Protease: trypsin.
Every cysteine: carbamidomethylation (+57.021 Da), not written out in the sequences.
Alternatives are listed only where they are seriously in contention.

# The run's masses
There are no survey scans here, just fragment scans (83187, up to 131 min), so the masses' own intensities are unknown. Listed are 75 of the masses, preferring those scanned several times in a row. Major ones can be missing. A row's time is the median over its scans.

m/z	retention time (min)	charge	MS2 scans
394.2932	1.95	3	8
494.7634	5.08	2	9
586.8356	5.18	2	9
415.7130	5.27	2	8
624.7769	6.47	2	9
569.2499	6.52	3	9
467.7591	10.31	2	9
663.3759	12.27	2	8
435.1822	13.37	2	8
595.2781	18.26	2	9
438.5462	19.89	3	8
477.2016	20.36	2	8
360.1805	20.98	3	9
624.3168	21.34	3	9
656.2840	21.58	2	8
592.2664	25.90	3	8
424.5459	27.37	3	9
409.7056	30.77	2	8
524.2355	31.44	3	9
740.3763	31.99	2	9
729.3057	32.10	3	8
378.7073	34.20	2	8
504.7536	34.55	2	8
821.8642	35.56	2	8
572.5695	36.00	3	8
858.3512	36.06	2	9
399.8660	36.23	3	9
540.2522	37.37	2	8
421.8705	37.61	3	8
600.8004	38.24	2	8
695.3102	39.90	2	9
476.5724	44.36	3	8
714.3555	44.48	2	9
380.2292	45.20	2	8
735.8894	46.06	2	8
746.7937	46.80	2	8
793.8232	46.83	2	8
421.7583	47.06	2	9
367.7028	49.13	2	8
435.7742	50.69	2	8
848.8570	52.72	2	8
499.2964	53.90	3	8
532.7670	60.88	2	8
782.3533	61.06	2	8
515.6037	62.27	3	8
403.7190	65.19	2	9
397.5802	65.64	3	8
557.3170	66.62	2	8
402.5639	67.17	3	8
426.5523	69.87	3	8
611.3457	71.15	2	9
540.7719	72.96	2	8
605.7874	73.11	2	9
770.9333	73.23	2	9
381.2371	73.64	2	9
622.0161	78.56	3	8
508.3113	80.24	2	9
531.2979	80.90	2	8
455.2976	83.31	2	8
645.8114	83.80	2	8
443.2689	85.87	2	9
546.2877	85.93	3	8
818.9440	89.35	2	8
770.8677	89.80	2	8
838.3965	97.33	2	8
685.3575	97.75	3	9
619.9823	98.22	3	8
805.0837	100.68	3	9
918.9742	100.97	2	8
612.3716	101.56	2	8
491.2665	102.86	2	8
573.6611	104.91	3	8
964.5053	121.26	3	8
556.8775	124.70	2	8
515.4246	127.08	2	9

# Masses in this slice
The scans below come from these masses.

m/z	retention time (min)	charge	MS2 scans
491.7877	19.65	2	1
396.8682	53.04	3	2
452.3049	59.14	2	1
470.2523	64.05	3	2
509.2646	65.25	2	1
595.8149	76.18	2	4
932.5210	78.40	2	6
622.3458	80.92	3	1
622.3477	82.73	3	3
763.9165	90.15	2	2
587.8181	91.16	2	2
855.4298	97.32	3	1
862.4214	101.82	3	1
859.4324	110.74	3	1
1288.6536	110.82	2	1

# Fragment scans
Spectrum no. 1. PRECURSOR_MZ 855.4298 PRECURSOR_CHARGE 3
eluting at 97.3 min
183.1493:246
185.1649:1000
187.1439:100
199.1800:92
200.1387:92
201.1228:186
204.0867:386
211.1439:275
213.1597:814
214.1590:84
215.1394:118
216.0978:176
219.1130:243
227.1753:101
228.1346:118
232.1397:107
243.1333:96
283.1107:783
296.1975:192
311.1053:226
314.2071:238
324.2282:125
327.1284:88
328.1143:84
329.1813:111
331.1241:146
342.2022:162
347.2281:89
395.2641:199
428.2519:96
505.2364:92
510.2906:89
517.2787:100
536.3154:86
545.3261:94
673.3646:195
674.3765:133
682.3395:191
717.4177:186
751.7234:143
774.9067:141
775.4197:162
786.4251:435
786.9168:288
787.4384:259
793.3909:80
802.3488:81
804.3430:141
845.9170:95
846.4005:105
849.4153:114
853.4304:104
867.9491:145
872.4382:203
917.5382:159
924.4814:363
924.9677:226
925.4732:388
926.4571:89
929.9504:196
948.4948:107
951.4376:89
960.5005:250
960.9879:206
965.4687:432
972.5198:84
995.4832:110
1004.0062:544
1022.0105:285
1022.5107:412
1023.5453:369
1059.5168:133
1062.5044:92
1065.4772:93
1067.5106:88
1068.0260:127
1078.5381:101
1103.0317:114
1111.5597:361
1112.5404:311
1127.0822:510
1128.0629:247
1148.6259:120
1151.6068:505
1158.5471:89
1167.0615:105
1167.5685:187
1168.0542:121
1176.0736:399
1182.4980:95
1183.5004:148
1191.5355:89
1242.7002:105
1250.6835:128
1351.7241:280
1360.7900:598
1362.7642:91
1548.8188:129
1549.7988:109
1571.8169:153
Assignments: 545.3261 = y5, 717.4177 = y7, 917.5382 = y9, 1548.8188 = y15, 774.9067 = y15^2+, 867.9491 = y16^2+, 924.9677 = y17^2+, 960.5005 = y18^2+, 1004.0062 = y19^2+, 1068.0260 = y20^2+, 1111.5597 = y21^2+, 1176.0736 = y22^2+, 213.1597 = b2, 342.2022 = b3, 995.4832 = y19-NH3^2+, 1059.5168 = y20-NH3^2+, 1103.0317 = y21-NH3^2+, 1167.0615 = y22-H2O^2+, 1167.5685 = y22-NH3^2+, 965.4687 = b18-H2O^2+, 185.1649 = a2, 314.2071 = a3, 849.4153 = p-NH3^3+, 329.1813 = EAK internal, 925.4732 = y17^2+ 13C
Top hit: VLESQSANWSTDEAKTVTAGLLDK at M+1
Estimated confidence: 90%
Runners-up: nothing close

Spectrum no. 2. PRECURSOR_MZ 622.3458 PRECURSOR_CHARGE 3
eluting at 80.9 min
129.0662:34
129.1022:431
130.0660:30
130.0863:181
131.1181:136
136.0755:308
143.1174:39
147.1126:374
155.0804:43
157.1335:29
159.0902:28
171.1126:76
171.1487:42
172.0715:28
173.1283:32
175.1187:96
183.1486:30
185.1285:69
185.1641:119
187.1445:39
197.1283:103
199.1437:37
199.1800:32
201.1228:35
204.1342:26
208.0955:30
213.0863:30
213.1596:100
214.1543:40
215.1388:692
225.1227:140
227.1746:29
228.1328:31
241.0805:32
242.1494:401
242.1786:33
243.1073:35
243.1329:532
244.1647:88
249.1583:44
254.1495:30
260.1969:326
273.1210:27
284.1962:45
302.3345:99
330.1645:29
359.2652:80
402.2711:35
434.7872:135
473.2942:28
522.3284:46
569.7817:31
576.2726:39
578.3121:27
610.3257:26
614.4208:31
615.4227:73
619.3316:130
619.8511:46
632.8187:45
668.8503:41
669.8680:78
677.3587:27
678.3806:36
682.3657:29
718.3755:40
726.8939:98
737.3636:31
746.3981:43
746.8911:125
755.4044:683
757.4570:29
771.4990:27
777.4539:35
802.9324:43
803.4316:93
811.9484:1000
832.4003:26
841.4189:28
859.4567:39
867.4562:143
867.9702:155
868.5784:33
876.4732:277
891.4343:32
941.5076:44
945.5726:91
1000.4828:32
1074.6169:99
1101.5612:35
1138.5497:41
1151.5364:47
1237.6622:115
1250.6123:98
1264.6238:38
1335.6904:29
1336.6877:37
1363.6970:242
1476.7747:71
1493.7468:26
Assignments: 147.1126 = y1, 260.1969 = y2, 359.2652 = y3, 522.3284 = y4, 945.5726 = y8, 473.2942 = y8^2+, 1074.6169 = y9, 669.8680 = y11^2+, 726.8939 = y12^2+, 755.4044 = y13^2+, 811.9484 = y14^2+, 242.1494 = b2, 802.9324 = b14^2+, 859.4567 = b15^2+, 129.1022 = y1-H2O, 130.0863 = y1-NH3, 718.3755 = y12-NH3^2+, 746.3981 = y13-H2O^2+, 746.8911 = y13-NH3^2+, 803.4316 = y14-NH3^2+, 867.4562 = y15-NH3^2+, 225.1227 = b2-NH3, 610.3257 = b6-NH3, 214.1543 = a2, 143.1174 = IG-CO internal, 171.1126 = IG internal, 172.0715 = GN internal, 185.1641 = VL-CO internal, 213.1596 = VL internal, 273.1210 = GNT internal, 136.0755 = Y immonium
Top hit: IQIGNTYEGRPIYVLK at M+1
Estimated confidence: 60%
Runners-up: IQ[Deamidated]IGNTYEGRPIYVLK [30%]

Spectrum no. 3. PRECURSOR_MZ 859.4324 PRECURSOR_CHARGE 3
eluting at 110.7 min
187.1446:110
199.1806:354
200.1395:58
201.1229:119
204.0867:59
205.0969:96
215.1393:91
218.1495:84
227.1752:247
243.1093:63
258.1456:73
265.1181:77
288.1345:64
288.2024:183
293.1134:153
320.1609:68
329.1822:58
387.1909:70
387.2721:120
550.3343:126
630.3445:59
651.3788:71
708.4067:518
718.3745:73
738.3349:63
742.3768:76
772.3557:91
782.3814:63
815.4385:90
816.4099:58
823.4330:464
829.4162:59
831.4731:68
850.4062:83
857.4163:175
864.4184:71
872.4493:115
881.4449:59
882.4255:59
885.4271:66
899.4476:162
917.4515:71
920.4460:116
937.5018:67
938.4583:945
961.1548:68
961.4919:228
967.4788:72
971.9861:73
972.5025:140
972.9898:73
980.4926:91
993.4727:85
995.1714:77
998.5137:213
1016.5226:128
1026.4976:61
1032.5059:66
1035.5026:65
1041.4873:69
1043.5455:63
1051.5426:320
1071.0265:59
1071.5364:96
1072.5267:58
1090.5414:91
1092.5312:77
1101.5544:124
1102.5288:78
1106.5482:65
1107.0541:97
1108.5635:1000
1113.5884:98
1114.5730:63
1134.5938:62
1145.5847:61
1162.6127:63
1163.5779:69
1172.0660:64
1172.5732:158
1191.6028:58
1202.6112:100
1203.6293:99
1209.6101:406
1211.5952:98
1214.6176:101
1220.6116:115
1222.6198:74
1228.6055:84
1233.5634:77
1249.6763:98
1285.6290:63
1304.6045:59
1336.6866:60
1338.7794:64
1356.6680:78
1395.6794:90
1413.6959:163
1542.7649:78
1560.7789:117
Assignments: 288.2024 = y2, 387.2721 = y3, 550.3343 = y4, 651.3788 = y5, 708.4067 = y6, 823.4330 = y7, 938.4583 = y8, 1051.5426 = y9, 1108.5635 = y10, 1209.6101 = y11, 1356.6680 = y12, 1413.6959 = y13, 1560.7789 = y14, 227.1752 = b2, 630.3445 = b6, 816.4099 = b8, 917.4515 = b9, 1016.5226 = b10, 1163.5779 = b11, 1220.6116 = b12, 920.4460 = y8-H2O, 1090.5414 = y10-H2O, 1191.6028 = y11-H2O, 1395.6794 = y13-H2O, 1542.7649 = y14-H2O, 1072.5267 = y20-H2O^2+, 899.4476 = b9-H2O, 998.5137 = b10-H2O, 1145.5847 = b11-H2O, 1202.6112 = b12-H2O, 199.1806 = a2, 201.1229 = LS internal, 205.0969 = FG internal, 258.1456 = GTV internal, 265.1181 = TY internal
Top hit: ILSTNTEGTVFGFTGLDDGTYVLR
Estimated confidence: 99%
Runners-up: nothing close

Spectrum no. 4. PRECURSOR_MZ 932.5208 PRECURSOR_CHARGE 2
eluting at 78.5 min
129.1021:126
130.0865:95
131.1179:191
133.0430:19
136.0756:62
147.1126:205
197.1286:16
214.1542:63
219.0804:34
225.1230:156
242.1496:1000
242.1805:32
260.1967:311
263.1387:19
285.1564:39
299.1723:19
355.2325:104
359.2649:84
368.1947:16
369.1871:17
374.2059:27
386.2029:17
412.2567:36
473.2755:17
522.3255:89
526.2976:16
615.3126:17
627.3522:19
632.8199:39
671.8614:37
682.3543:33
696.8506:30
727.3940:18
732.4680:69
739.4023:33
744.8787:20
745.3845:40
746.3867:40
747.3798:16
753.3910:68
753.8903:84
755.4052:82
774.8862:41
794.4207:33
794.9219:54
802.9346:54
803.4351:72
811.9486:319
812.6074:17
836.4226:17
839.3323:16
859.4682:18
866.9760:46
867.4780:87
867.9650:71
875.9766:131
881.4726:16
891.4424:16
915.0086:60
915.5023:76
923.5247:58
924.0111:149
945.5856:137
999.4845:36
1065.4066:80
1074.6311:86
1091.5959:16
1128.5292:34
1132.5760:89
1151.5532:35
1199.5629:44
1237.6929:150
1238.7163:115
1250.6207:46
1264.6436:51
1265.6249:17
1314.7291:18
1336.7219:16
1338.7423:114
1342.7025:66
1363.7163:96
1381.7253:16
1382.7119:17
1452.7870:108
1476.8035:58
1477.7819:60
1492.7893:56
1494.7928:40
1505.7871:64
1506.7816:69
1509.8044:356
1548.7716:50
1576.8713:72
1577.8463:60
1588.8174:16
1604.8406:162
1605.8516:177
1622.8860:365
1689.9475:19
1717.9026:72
Assignments: 147.1126 = y1, 260.1967 = y2, 359.2649 = y3, 522.3255 = y4, 732.4680 = y6, 945.5856 = y8, 1074.6311 = y9, 1237.6929 = y10, 1338.7423 = y11, 1452.7870 = y12, 1509.8044 = y13, 755.4052 = y13^2+, 1622.8860 = y14, 811.9486 = y14^2+, 875.9766 = y15^2+, 242.1496 = b2, 355.2325 = b3, 412.2567 = b4, 526.2976 = b5, 627.3522 = b6, 1132.5760 = b10, 615.3126 = b11^2+, 1342.7025 = b12, 671.8614 = b12^2+, 1505.7871 = b13, 753.3910 = b13^2+, 1604.8406 = b14, 859.4682 = b15^2+, 129.1021 = y1-H2O, 130.0865 = y1-NH3, 1492.7893 = y13-NH3, 1605.8516 = y14-NH3, 803.4351 = y14-NH3^2+, 866.9760 = y15-H2O^2+, 225.1230 = b2-NH3, 744.8787 = b13-NH3^2+, 214.1542 = a2, 1477.7819 = a13, 924.0111 = p-NH3^2+, 263.1387 = YV internal, 285.1564 = IGN internal, 299.1723 = QIG internal, 374.2059 = PIY internal, 386.2029 = IGNT internal, 473.2755 = PIYV internal, 136.0756 = Y immonium, 753.8903 = b13^2+ 13C, 867.4780 = y15-H2O^2+ 13C, 1506.7816 = b13 13C
Top hit: IQIGNTYEGRPIYVLK
Estimated confidence: 99%
Runners-up: nothing close

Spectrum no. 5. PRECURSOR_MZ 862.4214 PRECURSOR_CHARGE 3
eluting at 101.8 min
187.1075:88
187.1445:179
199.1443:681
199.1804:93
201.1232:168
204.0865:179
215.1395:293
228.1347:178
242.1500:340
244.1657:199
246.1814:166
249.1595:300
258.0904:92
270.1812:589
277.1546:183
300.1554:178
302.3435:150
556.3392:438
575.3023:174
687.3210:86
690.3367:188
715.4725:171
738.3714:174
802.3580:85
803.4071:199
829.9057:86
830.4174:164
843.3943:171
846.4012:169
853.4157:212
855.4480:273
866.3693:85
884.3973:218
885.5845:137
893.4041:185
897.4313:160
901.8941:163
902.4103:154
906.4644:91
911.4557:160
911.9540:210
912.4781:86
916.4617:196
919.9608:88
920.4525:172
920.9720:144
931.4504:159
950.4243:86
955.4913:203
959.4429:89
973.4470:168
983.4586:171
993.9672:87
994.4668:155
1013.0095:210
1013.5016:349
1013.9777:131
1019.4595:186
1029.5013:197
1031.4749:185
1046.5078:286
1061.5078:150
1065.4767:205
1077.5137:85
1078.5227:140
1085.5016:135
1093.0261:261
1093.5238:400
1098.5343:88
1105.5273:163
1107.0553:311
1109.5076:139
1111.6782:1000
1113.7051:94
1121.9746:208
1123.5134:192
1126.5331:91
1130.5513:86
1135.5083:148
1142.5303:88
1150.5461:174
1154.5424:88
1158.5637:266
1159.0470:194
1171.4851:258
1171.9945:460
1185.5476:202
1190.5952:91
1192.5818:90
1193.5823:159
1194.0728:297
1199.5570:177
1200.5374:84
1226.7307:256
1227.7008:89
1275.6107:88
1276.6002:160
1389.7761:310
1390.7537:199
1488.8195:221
Assignments: nothing assigned
Top hit: no confident match

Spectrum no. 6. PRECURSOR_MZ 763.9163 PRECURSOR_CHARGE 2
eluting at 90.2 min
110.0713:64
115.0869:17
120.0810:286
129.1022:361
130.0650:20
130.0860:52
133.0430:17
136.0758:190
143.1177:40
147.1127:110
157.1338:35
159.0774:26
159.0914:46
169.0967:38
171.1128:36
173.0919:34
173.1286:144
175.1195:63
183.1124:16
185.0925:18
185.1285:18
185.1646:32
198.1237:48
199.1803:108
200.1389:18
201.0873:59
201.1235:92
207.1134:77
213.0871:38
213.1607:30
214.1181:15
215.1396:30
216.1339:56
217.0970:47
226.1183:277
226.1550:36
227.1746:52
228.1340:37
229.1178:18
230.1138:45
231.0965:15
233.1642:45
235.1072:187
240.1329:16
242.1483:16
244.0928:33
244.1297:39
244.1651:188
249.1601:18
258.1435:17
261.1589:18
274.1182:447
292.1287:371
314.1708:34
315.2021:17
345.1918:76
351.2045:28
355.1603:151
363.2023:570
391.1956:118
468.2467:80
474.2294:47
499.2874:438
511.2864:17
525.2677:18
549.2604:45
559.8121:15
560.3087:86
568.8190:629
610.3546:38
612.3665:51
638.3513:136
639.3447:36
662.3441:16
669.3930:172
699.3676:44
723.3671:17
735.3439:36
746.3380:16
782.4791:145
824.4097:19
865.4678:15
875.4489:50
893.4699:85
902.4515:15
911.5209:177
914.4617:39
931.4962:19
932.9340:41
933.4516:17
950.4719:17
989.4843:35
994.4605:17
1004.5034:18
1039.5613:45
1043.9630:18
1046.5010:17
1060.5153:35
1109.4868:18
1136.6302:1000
Assignments: 147.1127 = y1, 244.1651 = y2, 315.2021 = y3, 499.2874 = y5, 612.3665 = y6, 669.3930 = y7, 782.4791 = y8, 911.5209 = y9, 1136.6302 = y11, 568.8190 = y11^2+, 235.1072 = b2, 292.1287 = b3, 391.1956 = b4, 129.1022 = y1-H2O, 130.0860 = y1-NH3, 226.1550 = y2-H2O, 511.2864 = y10-H2O^2+, 559.8121 = y11-H2O^2+, 560.3087 = y11-NH3^2+, 638.3513 = y13-NH3^2+, 217.0970 = b2-H2O, 274.1182 = b3-H2O, 207.1134 = a2, 363.2023 = a4, 143.1177 = LG-CO internal, 159.0774 = SA internal, 169.0967 = AP internal, 171.1128 = LG internal, 185.0925 = PS internal, 198.1237 = PQ-CO internal, 226.1183 = PQ internal, 244.1297 = SGV internal, 355.1603 = PQE internal, 468.2467 = PQEL internal, 525.2677 = PQELG internal, 120.0810 = F immonium
Top hit: FSGVPQELGLPSAPK
Estimated confidence: 99%
Runners-up: nothing close

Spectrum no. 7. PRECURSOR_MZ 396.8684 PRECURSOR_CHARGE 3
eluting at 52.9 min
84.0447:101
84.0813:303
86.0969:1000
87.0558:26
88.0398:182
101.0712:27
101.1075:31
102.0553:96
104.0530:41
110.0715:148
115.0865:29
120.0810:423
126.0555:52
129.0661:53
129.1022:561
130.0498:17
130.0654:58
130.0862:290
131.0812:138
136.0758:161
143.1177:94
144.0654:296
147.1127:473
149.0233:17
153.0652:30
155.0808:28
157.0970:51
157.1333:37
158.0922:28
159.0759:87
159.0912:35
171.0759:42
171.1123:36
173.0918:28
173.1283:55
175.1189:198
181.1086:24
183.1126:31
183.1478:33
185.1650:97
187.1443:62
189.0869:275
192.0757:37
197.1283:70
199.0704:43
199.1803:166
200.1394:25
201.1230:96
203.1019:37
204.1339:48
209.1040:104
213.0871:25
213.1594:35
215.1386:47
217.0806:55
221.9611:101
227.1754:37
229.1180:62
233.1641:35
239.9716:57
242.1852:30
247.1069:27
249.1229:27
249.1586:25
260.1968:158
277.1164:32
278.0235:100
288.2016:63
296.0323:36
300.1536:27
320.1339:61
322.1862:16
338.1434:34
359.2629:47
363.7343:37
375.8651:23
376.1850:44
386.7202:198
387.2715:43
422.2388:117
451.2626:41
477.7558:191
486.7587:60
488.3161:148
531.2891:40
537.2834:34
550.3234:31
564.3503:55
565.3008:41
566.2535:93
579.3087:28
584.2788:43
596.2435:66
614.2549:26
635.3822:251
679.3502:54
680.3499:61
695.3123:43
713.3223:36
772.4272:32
Assignments: 147.1127 = y1, 260.1968 = y2, 359.2629 = y3, 635.3822 = y5, 772.4272 = y6, 386.7202 = y6^2+, 422.2388 = y7^2+, 486.7587 = y8^2+, 537.2834 = y9^2+, 217.0806 = b2, 129.1022 = y1-H2O, 130.0862 = y1-NH3, 242.1852 = y2-H2O, 477.7558 = y8-H2O^2+, 199.0704 = b2-H2O, 88.0398 = a1, 189.0869 = a2, 181.1086 = AH-CO internal, 185.1650 = VL-CO internal, 201.1230 = EV-CO internal, 209.1040 = AH internal, 213.1594 = VL internal, 229.1180 = EV internal, 249.1229 = FE-CO internal, 277.1164 = FE internal, 320.1339 = EAH-H2O internal, 338.1434 = EAH internal, 376.1850 = FEV internal, 84.0447 = E-H2O immonium, 84.0813 = K-NH3 immonium, 86.0969 = L/I immonium, 101.1075 = K immonium, 102.0553 = E immonium, 110.0715 = H immonium, 120.0810 = F immonium
Top hit: DTEAHFEVLK
Estimated confidence: 99%
Runners-up: nothing close

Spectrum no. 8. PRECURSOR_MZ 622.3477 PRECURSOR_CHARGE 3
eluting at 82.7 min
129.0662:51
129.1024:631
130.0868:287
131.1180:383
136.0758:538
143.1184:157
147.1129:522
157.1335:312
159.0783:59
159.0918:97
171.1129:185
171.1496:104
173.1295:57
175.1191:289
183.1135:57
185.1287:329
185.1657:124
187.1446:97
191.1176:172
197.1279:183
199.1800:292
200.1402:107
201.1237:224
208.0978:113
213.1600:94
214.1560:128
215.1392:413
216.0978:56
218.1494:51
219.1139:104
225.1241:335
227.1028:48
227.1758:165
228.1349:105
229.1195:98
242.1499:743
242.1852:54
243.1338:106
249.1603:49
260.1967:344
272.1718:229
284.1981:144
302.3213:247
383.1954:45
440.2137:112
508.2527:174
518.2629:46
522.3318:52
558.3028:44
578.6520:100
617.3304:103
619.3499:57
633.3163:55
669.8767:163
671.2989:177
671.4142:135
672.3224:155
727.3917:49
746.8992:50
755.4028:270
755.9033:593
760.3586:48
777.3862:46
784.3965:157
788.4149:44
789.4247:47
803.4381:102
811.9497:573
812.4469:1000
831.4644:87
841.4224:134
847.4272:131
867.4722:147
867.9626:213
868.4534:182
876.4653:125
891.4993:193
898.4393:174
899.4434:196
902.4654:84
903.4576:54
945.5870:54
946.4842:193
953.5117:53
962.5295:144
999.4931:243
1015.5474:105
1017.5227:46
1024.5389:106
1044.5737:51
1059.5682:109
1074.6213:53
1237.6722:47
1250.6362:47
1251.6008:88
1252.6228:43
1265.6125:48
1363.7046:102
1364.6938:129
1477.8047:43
Compared with scan 4, this peptide measures about 0.99 Da heavier. Shared peaks include scan 4's b2, y1, y2, y4, y8, y9 and y10. Moved by the same mass, divided by the ion's charge: scan 4's y13^2+ to 755.9033, y14^2+ to 812.4469, y15^2+ to 876.4653.
Assignments: 147.1129 = y1, 260.1967 = y2, 522.3318 = y4, 945.5870 = y8, 1074.6213 = y9, 1237.6722 = y10, 619.3499 = y10^2+, 669.8767 = y11^2+, 727.3917 = y12^2+, 755.9033 = y13^2+, 812.4469 = y14^2+, 876.4653 = y15^2+, 242.1499 = b2, 129.1024 = y1-H2O, 130.0868 = y1-NH3, 242.1852 = y2-H2O, 746.8992 = y13-H2O^2+, 803.4381 = y14-H2O^2+, 867.4722 = y15-H2O^2+, 867.9626 = y15-NH3^2+, 225.1241 = b2-NH3, 214.1560 = a2, 136.0758 = Y immonium
Top hit: IQIGN[Deamidated]TYEGRPIYVLK
Estimated confidence: 90%
Runners-up: IQIGNTYEGRPIYVLK at M+1 [10%]

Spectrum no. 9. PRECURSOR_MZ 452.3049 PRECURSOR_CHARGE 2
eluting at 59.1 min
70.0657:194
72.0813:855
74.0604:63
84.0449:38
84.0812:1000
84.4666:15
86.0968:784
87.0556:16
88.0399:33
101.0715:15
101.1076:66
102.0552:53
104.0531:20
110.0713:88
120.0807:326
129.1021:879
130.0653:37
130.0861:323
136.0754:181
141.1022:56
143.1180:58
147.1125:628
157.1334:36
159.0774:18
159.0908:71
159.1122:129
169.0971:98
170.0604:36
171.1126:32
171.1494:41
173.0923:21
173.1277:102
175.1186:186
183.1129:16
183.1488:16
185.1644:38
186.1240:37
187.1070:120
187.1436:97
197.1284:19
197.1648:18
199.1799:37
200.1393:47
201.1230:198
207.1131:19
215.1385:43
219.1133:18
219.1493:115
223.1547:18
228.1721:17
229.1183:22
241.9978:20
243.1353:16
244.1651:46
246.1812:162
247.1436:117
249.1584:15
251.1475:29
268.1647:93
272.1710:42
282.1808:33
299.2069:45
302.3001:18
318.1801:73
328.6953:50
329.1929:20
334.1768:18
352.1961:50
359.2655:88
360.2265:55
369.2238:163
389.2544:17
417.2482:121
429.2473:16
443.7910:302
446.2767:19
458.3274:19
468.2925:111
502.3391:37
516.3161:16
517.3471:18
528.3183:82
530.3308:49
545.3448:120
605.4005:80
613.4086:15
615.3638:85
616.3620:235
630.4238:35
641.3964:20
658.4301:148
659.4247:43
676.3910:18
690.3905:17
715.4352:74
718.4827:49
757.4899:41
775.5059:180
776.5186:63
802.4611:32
Assignments: 147.1125 = y1, 246.1812 = y2, 359.2655 = y3, 458.3274 = y4, 605.4005 = y5, 718.4827 = y6, 775.5059 = y7, 186.1240 = b2, 299.2069 = b3, 446.2767 = b4, 545.3448 = b5, 658.4301 = b6, 757.4899 = b7, 129.1021 = y1-H2O, 130.0861 = y1-NH3, 228.1721 = y2-H2O, 169.0971 = b2-NH3, 282.1808 = b3-NH3, 429.2473 = b4-NH3, 528.3183 = b5-NH3, 641.3964 = b6-NH3, 101.1076 = a1, 517.3471 = a5, 443.7910 = p-NH3^2+, 143.1180 = GL-CO internal, 171.1126 = GL internal, 219.1493 = FV-CO internal, 247.1436 = FV internal, 318.1801 = GLF internal, 360.2265 = LFV internal, 417.2482 = GLFV internal, 72.0813 = V immonium, 84.0812 = K-NH3 immonium, 86.0968 = L/I immonium, 120.0807 = F immonium
Top hit: KGLFVLVK
Estimated confidence: 65%
Runners-up: KGIFVLVK [35%]

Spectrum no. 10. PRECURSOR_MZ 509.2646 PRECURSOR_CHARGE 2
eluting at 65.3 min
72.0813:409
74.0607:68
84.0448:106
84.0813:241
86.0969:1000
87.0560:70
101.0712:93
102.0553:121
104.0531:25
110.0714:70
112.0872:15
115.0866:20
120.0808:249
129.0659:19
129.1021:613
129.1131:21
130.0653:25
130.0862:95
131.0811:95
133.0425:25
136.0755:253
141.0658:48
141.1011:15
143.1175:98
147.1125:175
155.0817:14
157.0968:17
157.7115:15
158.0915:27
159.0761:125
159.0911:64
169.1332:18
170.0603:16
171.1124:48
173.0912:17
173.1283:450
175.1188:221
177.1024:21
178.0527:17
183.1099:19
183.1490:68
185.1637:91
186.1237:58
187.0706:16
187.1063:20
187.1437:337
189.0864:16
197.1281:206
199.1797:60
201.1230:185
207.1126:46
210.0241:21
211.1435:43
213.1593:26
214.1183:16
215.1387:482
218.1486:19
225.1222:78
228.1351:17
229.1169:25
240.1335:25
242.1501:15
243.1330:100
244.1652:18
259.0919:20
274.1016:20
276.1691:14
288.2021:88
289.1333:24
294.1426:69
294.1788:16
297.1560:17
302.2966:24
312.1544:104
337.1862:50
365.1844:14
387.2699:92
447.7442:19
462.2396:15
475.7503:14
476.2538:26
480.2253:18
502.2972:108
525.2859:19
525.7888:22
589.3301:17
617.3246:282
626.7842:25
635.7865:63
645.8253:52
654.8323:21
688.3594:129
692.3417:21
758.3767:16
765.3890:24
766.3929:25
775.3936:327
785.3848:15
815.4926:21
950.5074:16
Assignments: 175.1188 = y1, 288.2021 = y2, 387.2699 = y3, 502.2972 = y4, 617.3246 = y5, 688.3594 = y6, 775.3936 = y7, 243.1330 = b2, 158.0915 = y1-NH3, 225.1222 = b2-H2O, 312.1544 = b3-H2O, 102.0553 = a1, 215.1387 = a2, 131.0811 = SA-CO internal, 141.0658 = SA-H2O internal, 159.0761 = SA internal, 173.1283 = LS-CO internal, 185.1637 = VL-CO internal, 187.0706 = AD internal, 201.1230 = LS internal, 213.1593 = VL internal, 274.1016 = SAD internal, 72.0813 = V immonium, 84.0448 = E-H2O immonium, 86.0969 = L/I immonium, 112.0872 = R-NH3 immonium, 129.1131 = R immonium
Top hit: ELSADDVLR
Estimated confidence: 99%
Runners-up: nothing close

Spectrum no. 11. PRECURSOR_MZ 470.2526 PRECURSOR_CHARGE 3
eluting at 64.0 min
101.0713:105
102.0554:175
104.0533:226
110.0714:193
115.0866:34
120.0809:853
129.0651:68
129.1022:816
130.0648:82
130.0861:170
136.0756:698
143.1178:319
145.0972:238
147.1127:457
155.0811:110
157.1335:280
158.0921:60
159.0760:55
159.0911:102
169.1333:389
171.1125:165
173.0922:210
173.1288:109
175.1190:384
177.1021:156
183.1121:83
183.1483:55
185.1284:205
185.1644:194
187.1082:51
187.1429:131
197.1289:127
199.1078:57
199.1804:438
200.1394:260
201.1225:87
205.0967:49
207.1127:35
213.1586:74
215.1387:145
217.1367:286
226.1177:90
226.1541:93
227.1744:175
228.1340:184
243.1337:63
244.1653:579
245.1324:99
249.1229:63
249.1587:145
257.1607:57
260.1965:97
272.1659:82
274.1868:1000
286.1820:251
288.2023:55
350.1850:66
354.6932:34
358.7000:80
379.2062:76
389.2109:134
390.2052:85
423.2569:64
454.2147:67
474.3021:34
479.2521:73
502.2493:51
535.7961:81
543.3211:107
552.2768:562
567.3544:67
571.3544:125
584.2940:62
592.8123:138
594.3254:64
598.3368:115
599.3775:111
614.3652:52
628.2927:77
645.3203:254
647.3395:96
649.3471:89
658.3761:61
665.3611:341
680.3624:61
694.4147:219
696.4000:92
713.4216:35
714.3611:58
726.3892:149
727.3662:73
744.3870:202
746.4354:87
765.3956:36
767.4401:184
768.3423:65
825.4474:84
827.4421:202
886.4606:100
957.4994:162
Assignments: 175.1190 = y1, 274.1868 = y2, 389.2109 = y3, 552.2768 = y4, 665.3611 = y5, 645.3203 = b6, 744.3870 = b7, 158.0921 = y1-NH3, 257.1607 = y2-NH3, 628.2927 = b6-NH3, 727.3662 = b7-NH3, 136.0756 = Y immonium
Top hit: SSKLN[Deamidated]NVLYDVR
Estimated confidence: 50%
Runners-up: SSKLNN[Deamidated]VLYDVR [40%]; SSKLDNVLYDVR [10%]

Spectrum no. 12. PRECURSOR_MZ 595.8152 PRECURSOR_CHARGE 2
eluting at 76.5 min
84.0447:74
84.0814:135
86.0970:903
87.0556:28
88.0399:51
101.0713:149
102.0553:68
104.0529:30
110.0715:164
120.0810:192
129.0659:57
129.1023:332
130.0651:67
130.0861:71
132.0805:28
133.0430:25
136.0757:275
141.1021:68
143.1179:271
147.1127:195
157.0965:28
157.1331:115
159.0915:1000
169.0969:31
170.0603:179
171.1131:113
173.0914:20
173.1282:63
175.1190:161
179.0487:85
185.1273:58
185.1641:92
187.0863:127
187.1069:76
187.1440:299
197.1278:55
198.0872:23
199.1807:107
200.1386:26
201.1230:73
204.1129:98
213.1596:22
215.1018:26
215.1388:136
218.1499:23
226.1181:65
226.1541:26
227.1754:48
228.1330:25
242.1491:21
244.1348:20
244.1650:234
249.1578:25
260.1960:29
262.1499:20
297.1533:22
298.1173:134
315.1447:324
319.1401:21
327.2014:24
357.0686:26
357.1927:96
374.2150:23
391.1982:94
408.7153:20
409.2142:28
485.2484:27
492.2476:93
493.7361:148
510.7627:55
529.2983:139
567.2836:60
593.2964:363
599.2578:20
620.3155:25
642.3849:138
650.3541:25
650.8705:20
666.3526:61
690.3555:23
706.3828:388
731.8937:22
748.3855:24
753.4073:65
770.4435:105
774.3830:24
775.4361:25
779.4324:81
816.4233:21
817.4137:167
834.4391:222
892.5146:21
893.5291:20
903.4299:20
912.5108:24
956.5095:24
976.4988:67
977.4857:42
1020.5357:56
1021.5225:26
Assignments: 147.1127 = y1, 244.1650 = y2, 391.1982 = y3, 492.2476 = y4, 593.2964 = y5, 297.1533 = y5^2+, 706.3828 = y6, 834.4391 = y7, 510.7627 = y8^2+, 171.1131 = b2, 357.1927 = b3, 485.2484 = b4, 129.1023 = y1-H2O, 130.0861 = y1-NH3, 226.1541 = y2-H2O, 327.2014 = y3-CH4SO, 529.2983 = y5-CH4SO, 642.3849 = y6-CH4SO, 770.4435 = y7-CH4SO, 816.4233 = y7-H2O, 817.4137 = y7-NH3, 408.7153 = y7-H2O^2+, 409.2142 = y7-NH3^2+, 143.1179 = a2, 187.1440 = IT-CO internal, 197.1278 = IT-H2O internal, 215.1388 = IT internal, 242.1491 = QI internal, 315.1447 = WQ internal, 84.0447 = Q-NH3 immonium, 84.0814 = K-NH3 immonium, 86.0970 = L/I immonium, 101.0713 = Q immonium, 104.0529 = M immonium, 159.0915 = W immonium
Top hit: GLWQITTM[Oxidation]PK
Estimated confidence: 99%
Runners-up: nothing close

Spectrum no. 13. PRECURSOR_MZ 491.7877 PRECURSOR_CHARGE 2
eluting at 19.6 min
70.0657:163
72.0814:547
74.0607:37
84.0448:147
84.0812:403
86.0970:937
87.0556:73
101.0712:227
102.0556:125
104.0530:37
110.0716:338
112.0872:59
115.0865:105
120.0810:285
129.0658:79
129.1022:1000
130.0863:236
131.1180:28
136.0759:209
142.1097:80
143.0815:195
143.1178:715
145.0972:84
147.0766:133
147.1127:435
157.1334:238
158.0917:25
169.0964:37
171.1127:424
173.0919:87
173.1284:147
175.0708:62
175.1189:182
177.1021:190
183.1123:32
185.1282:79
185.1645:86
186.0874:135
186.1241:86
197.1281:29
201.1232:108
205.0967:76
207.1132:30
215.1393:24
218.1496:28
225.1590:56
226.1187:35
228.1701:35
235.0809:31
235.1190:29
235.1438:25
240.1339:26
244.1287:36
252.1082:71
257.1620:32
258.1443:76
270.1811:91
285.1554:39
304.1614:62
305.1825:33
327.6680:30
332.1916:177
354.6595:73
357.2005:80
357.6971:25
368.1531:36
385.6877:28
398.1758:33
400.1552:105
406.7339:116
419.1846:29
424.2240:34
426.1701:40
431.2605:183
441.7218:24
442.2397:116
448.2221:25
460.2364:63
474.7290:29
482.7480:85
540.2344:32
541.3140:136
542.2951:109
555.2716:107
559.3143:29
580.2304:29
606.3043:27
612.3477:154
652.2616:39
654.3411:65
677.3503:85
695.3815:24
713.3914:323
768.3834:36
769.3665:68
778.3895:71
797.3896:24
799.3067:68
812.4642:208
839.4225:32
Assignments: 147.1127 = y1, 218.1496 = y2, 305.1825 = y3, 442.2397 = y4, 541.3140 = y5, 612.3477 = y6, 713.3914 = y7, 357.2005 = y7^2+, 812.4642 = y8, 406.7339 = y8^2+, 171.1127 = b2, 270.1811 = b3, 129.1022 = y1-H2O, 130.0863 = y1-NH3, 201.1232 = y2-NH3, 424.2240 = y4-H2O, 695.3815 = y7-H2O, 143.1178 = a2, 145.0972 = TA-CO internal, 173.0919 = TA internal, 72.0814 = V immonium, 74.0607 = T immonium, 84.0812 = K-NH3 immonium, 86.0970 = L/I immonium, 110.0716 = H immonium
Top hit: GIVTAVHSAK
Estimated confidence: 99%
Runners-up: nothing close
Another precursor seems to contribute: SSNHPEM[Oxidation]IQVGQK, charge 3, m/z 490.91; its peaks: 175.0708 = b2, 332.1916 = y3, 426.1701 = b4, 431.2605 = y4, 799.3067 = b7

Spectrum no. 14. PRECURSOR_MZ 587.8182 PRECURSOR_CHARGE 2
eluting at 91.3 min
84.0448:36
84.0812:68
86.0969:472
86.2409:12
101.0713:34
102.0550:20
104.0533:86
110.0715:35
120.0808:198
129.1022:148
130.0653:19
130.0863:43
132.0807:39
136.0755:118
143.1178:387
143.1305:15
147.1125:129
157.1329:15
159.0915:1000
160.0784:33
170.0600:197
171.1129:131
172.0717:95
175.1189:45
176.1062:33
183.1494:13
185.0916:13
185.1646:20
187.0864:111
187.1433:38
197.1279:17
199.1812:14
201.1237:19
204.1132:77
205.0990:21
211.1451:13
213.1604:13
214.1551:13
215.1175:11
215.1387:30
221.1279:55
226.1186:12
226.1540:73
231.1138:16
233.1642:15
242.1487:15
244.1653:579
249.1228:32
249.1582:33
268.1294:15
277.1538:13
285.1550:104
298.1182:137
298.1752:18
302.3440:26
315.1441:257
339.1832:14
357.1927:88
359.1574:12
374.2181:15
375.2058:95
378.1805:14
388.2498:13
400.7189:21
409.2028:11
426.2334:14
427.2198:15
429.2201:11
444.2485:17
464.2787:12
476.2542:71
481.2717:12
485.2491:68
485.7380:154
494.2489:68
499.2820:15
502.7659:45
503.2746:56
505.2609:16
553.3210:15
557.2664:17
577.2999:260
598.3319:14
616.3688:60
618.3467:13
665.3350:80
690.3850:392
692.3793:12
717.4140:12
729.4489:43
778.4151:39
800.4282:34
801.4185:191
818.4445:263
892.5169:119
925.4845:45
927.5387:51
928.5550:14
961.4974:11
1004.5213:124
Against scan 12, this peptide measures about 15.99 Da lighter. The peaks in common include scan 12's b2, b3, b4, y1 and y2. Shifted by that mass: that scan's y3 to 375.2058, y4 to 476.2542, y5 to 577.2999, y6 to 690.3850, y7 to 818.4445.
Assignments: 147.1125 = y1, 244.1653 = y2, 375.2058 = y3, 476.2542 = y4, 577.2999 = y5, 690.3850 = y6, 818.4445 = y7, 1004.5213 = y8, 502.7659 = y8^2+, 171.1129 = b2, 357.1927 = b3, 485.2491 = b4, 598.3319 = b5, 800.4282 = b7, 129.1022 = y1-H2O, 130.0863 = y1-NH3, 226.1540 = y2-H2O, 801.4185 = y7-NH3, 400.7189 = y7-H2O^2+, 494.2489 = y8-NH3^2+, 339.1832 = b3-H2O, 143.1178 = a2, 187.1433 = IT-CO internal, 197.1279 = IT-H2O internal, 214.1551 = QI-CO internal, 215.1387 = IT internal, 242.1487 = QI internal, 315.1441 = WQ internal, 444.2485 = QITT internal, 84.0448 = Q-NH3 immonium, 84.0812 = K-NH3 immonium, 86.0969 = L/I immonium, 101.0713 = Q immonium, 104.0533 = M immonium, 159.0915 = W immonium
Top hit: GLWQITTMPK
Estimated confidence: 99%
Runners-up: nothing close

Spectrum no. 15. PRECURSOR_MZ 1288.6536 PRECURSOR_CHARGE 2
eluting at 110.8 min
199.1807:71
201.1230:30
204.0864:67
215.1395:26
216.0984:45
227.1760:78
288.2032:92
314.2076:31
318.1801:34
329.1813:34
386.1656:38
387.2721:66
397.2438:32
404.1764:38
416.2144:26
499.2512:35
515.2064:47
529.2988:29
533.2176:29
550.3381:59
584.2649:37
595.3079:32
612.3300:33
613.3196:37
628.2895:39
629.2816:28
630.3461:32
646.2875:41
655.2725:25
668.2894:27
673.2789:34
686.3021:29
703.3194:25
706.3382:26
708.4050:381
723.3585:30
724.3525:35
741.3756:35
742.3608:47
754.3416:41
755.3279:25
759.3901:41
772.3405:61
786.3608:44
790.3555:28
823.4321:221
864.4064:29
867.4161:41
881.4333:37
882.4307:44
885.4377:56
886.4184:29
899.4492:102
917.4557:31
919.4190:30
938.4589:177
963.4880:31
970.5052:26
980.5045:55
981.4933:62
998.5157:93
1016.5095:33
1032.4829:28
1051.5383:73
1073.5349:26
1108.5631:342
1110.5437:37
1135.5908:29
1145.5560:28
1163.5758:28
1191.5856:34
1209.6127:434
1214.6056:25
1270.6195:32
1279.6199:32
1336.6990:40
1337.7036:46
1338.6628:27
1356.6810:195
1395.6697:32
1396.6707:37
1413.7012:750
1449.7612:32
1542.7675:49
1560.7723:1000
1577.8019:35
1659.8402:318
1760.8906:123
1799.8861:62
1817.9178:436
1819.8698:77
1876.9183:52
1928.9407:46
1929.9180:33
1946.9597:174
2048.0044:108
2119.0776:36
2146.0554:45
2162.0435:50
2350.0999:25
The same neutral mass as scan 3, at another charge and at about the same time. Shared peaks include scan 3's y7, y8, y9, y10, y11, y12, y13 and y14.
Assignments: 288.2032 = y2, 387.2721 = y3, 550.3381 = y4, 708.4050 = y6, 823.4321 = y7, 938.4589 = y8, 1051.5383 = y9, 1108.5631 = y10, 1209.6127 = y11, 1356.6810 = y12, 1413.7012 = y13, 1560.7723 = y14, 1659.8402 = y15, 1760.8906 = y16, 1817.9178 = y17, 1946.9597 = y18, 2048.0044 = y19, 2162.0435 = y20, 227.1760 = b2, 314.2076 = b3, 529.2988 = b5, 630.3461 = b6, 759.3901 = b7, 917.4557 = b9, 1338.6628 = y12-H2O, 1396.6707 = y13-NH3, 1542.7675 = y14-H2O, 1799.8861 = y17-H2O, 1928.9407 = y18-H2O, 1929.9180 = y18-NH3, 397.2438 = b4-H2O, 612.3300 = b6-H2O, 613.3196 = b6-NH3, 741.3756 = b7-H2O, 742.3608 = b7-NH3, 899.4492 = b9-H2O, 998.5157 = b10-H2O, 199.1807 = a2, 201.1230 = LS internal, 216.0984 = TN internal, 404.1764 = STNT internal, 416.2144 = LSTN internal
Top hit: ILSTNTEGTVFGFTGLDDGTYVLR
Estimated confidence: 99%
Runners-up: nothing close

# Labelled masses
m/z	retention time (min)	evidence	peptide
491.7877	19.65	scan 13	GIVTAVHSAK
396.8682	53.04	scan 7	DTEAHFEVLK
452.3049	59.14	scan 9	KGLFVLVK (I or L uncertain)
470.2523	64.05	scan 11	SSKLN[Deamidated]NVLYDVR (modification uncertain)
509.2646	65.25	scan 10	ELSADDVLR
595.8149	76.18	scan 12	GLWQITTM[Oxidation]PK
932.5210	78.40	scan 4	IQIGNTYEGRPIYVLK
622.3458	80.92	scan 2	IQIGNTYEGRPIYVLK at M+1 (uncertain)
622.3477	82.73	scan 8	IQIGN[Deamidated]TYEGRPIYVLK
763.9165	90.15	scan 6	FSGVPQELGLPSAPK
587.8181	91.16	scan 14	GLWQITTMPK
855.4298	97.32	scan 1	VLESQSANWSTDEAKTVTAGLLDK at M+1
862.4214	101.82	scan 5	unlabelled
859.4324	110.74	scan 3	ILSTNTEGTVFGFTGLDDGTYVLR
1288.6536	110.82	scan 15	ILSTNTEGTVFGFTGLDDGTYVLR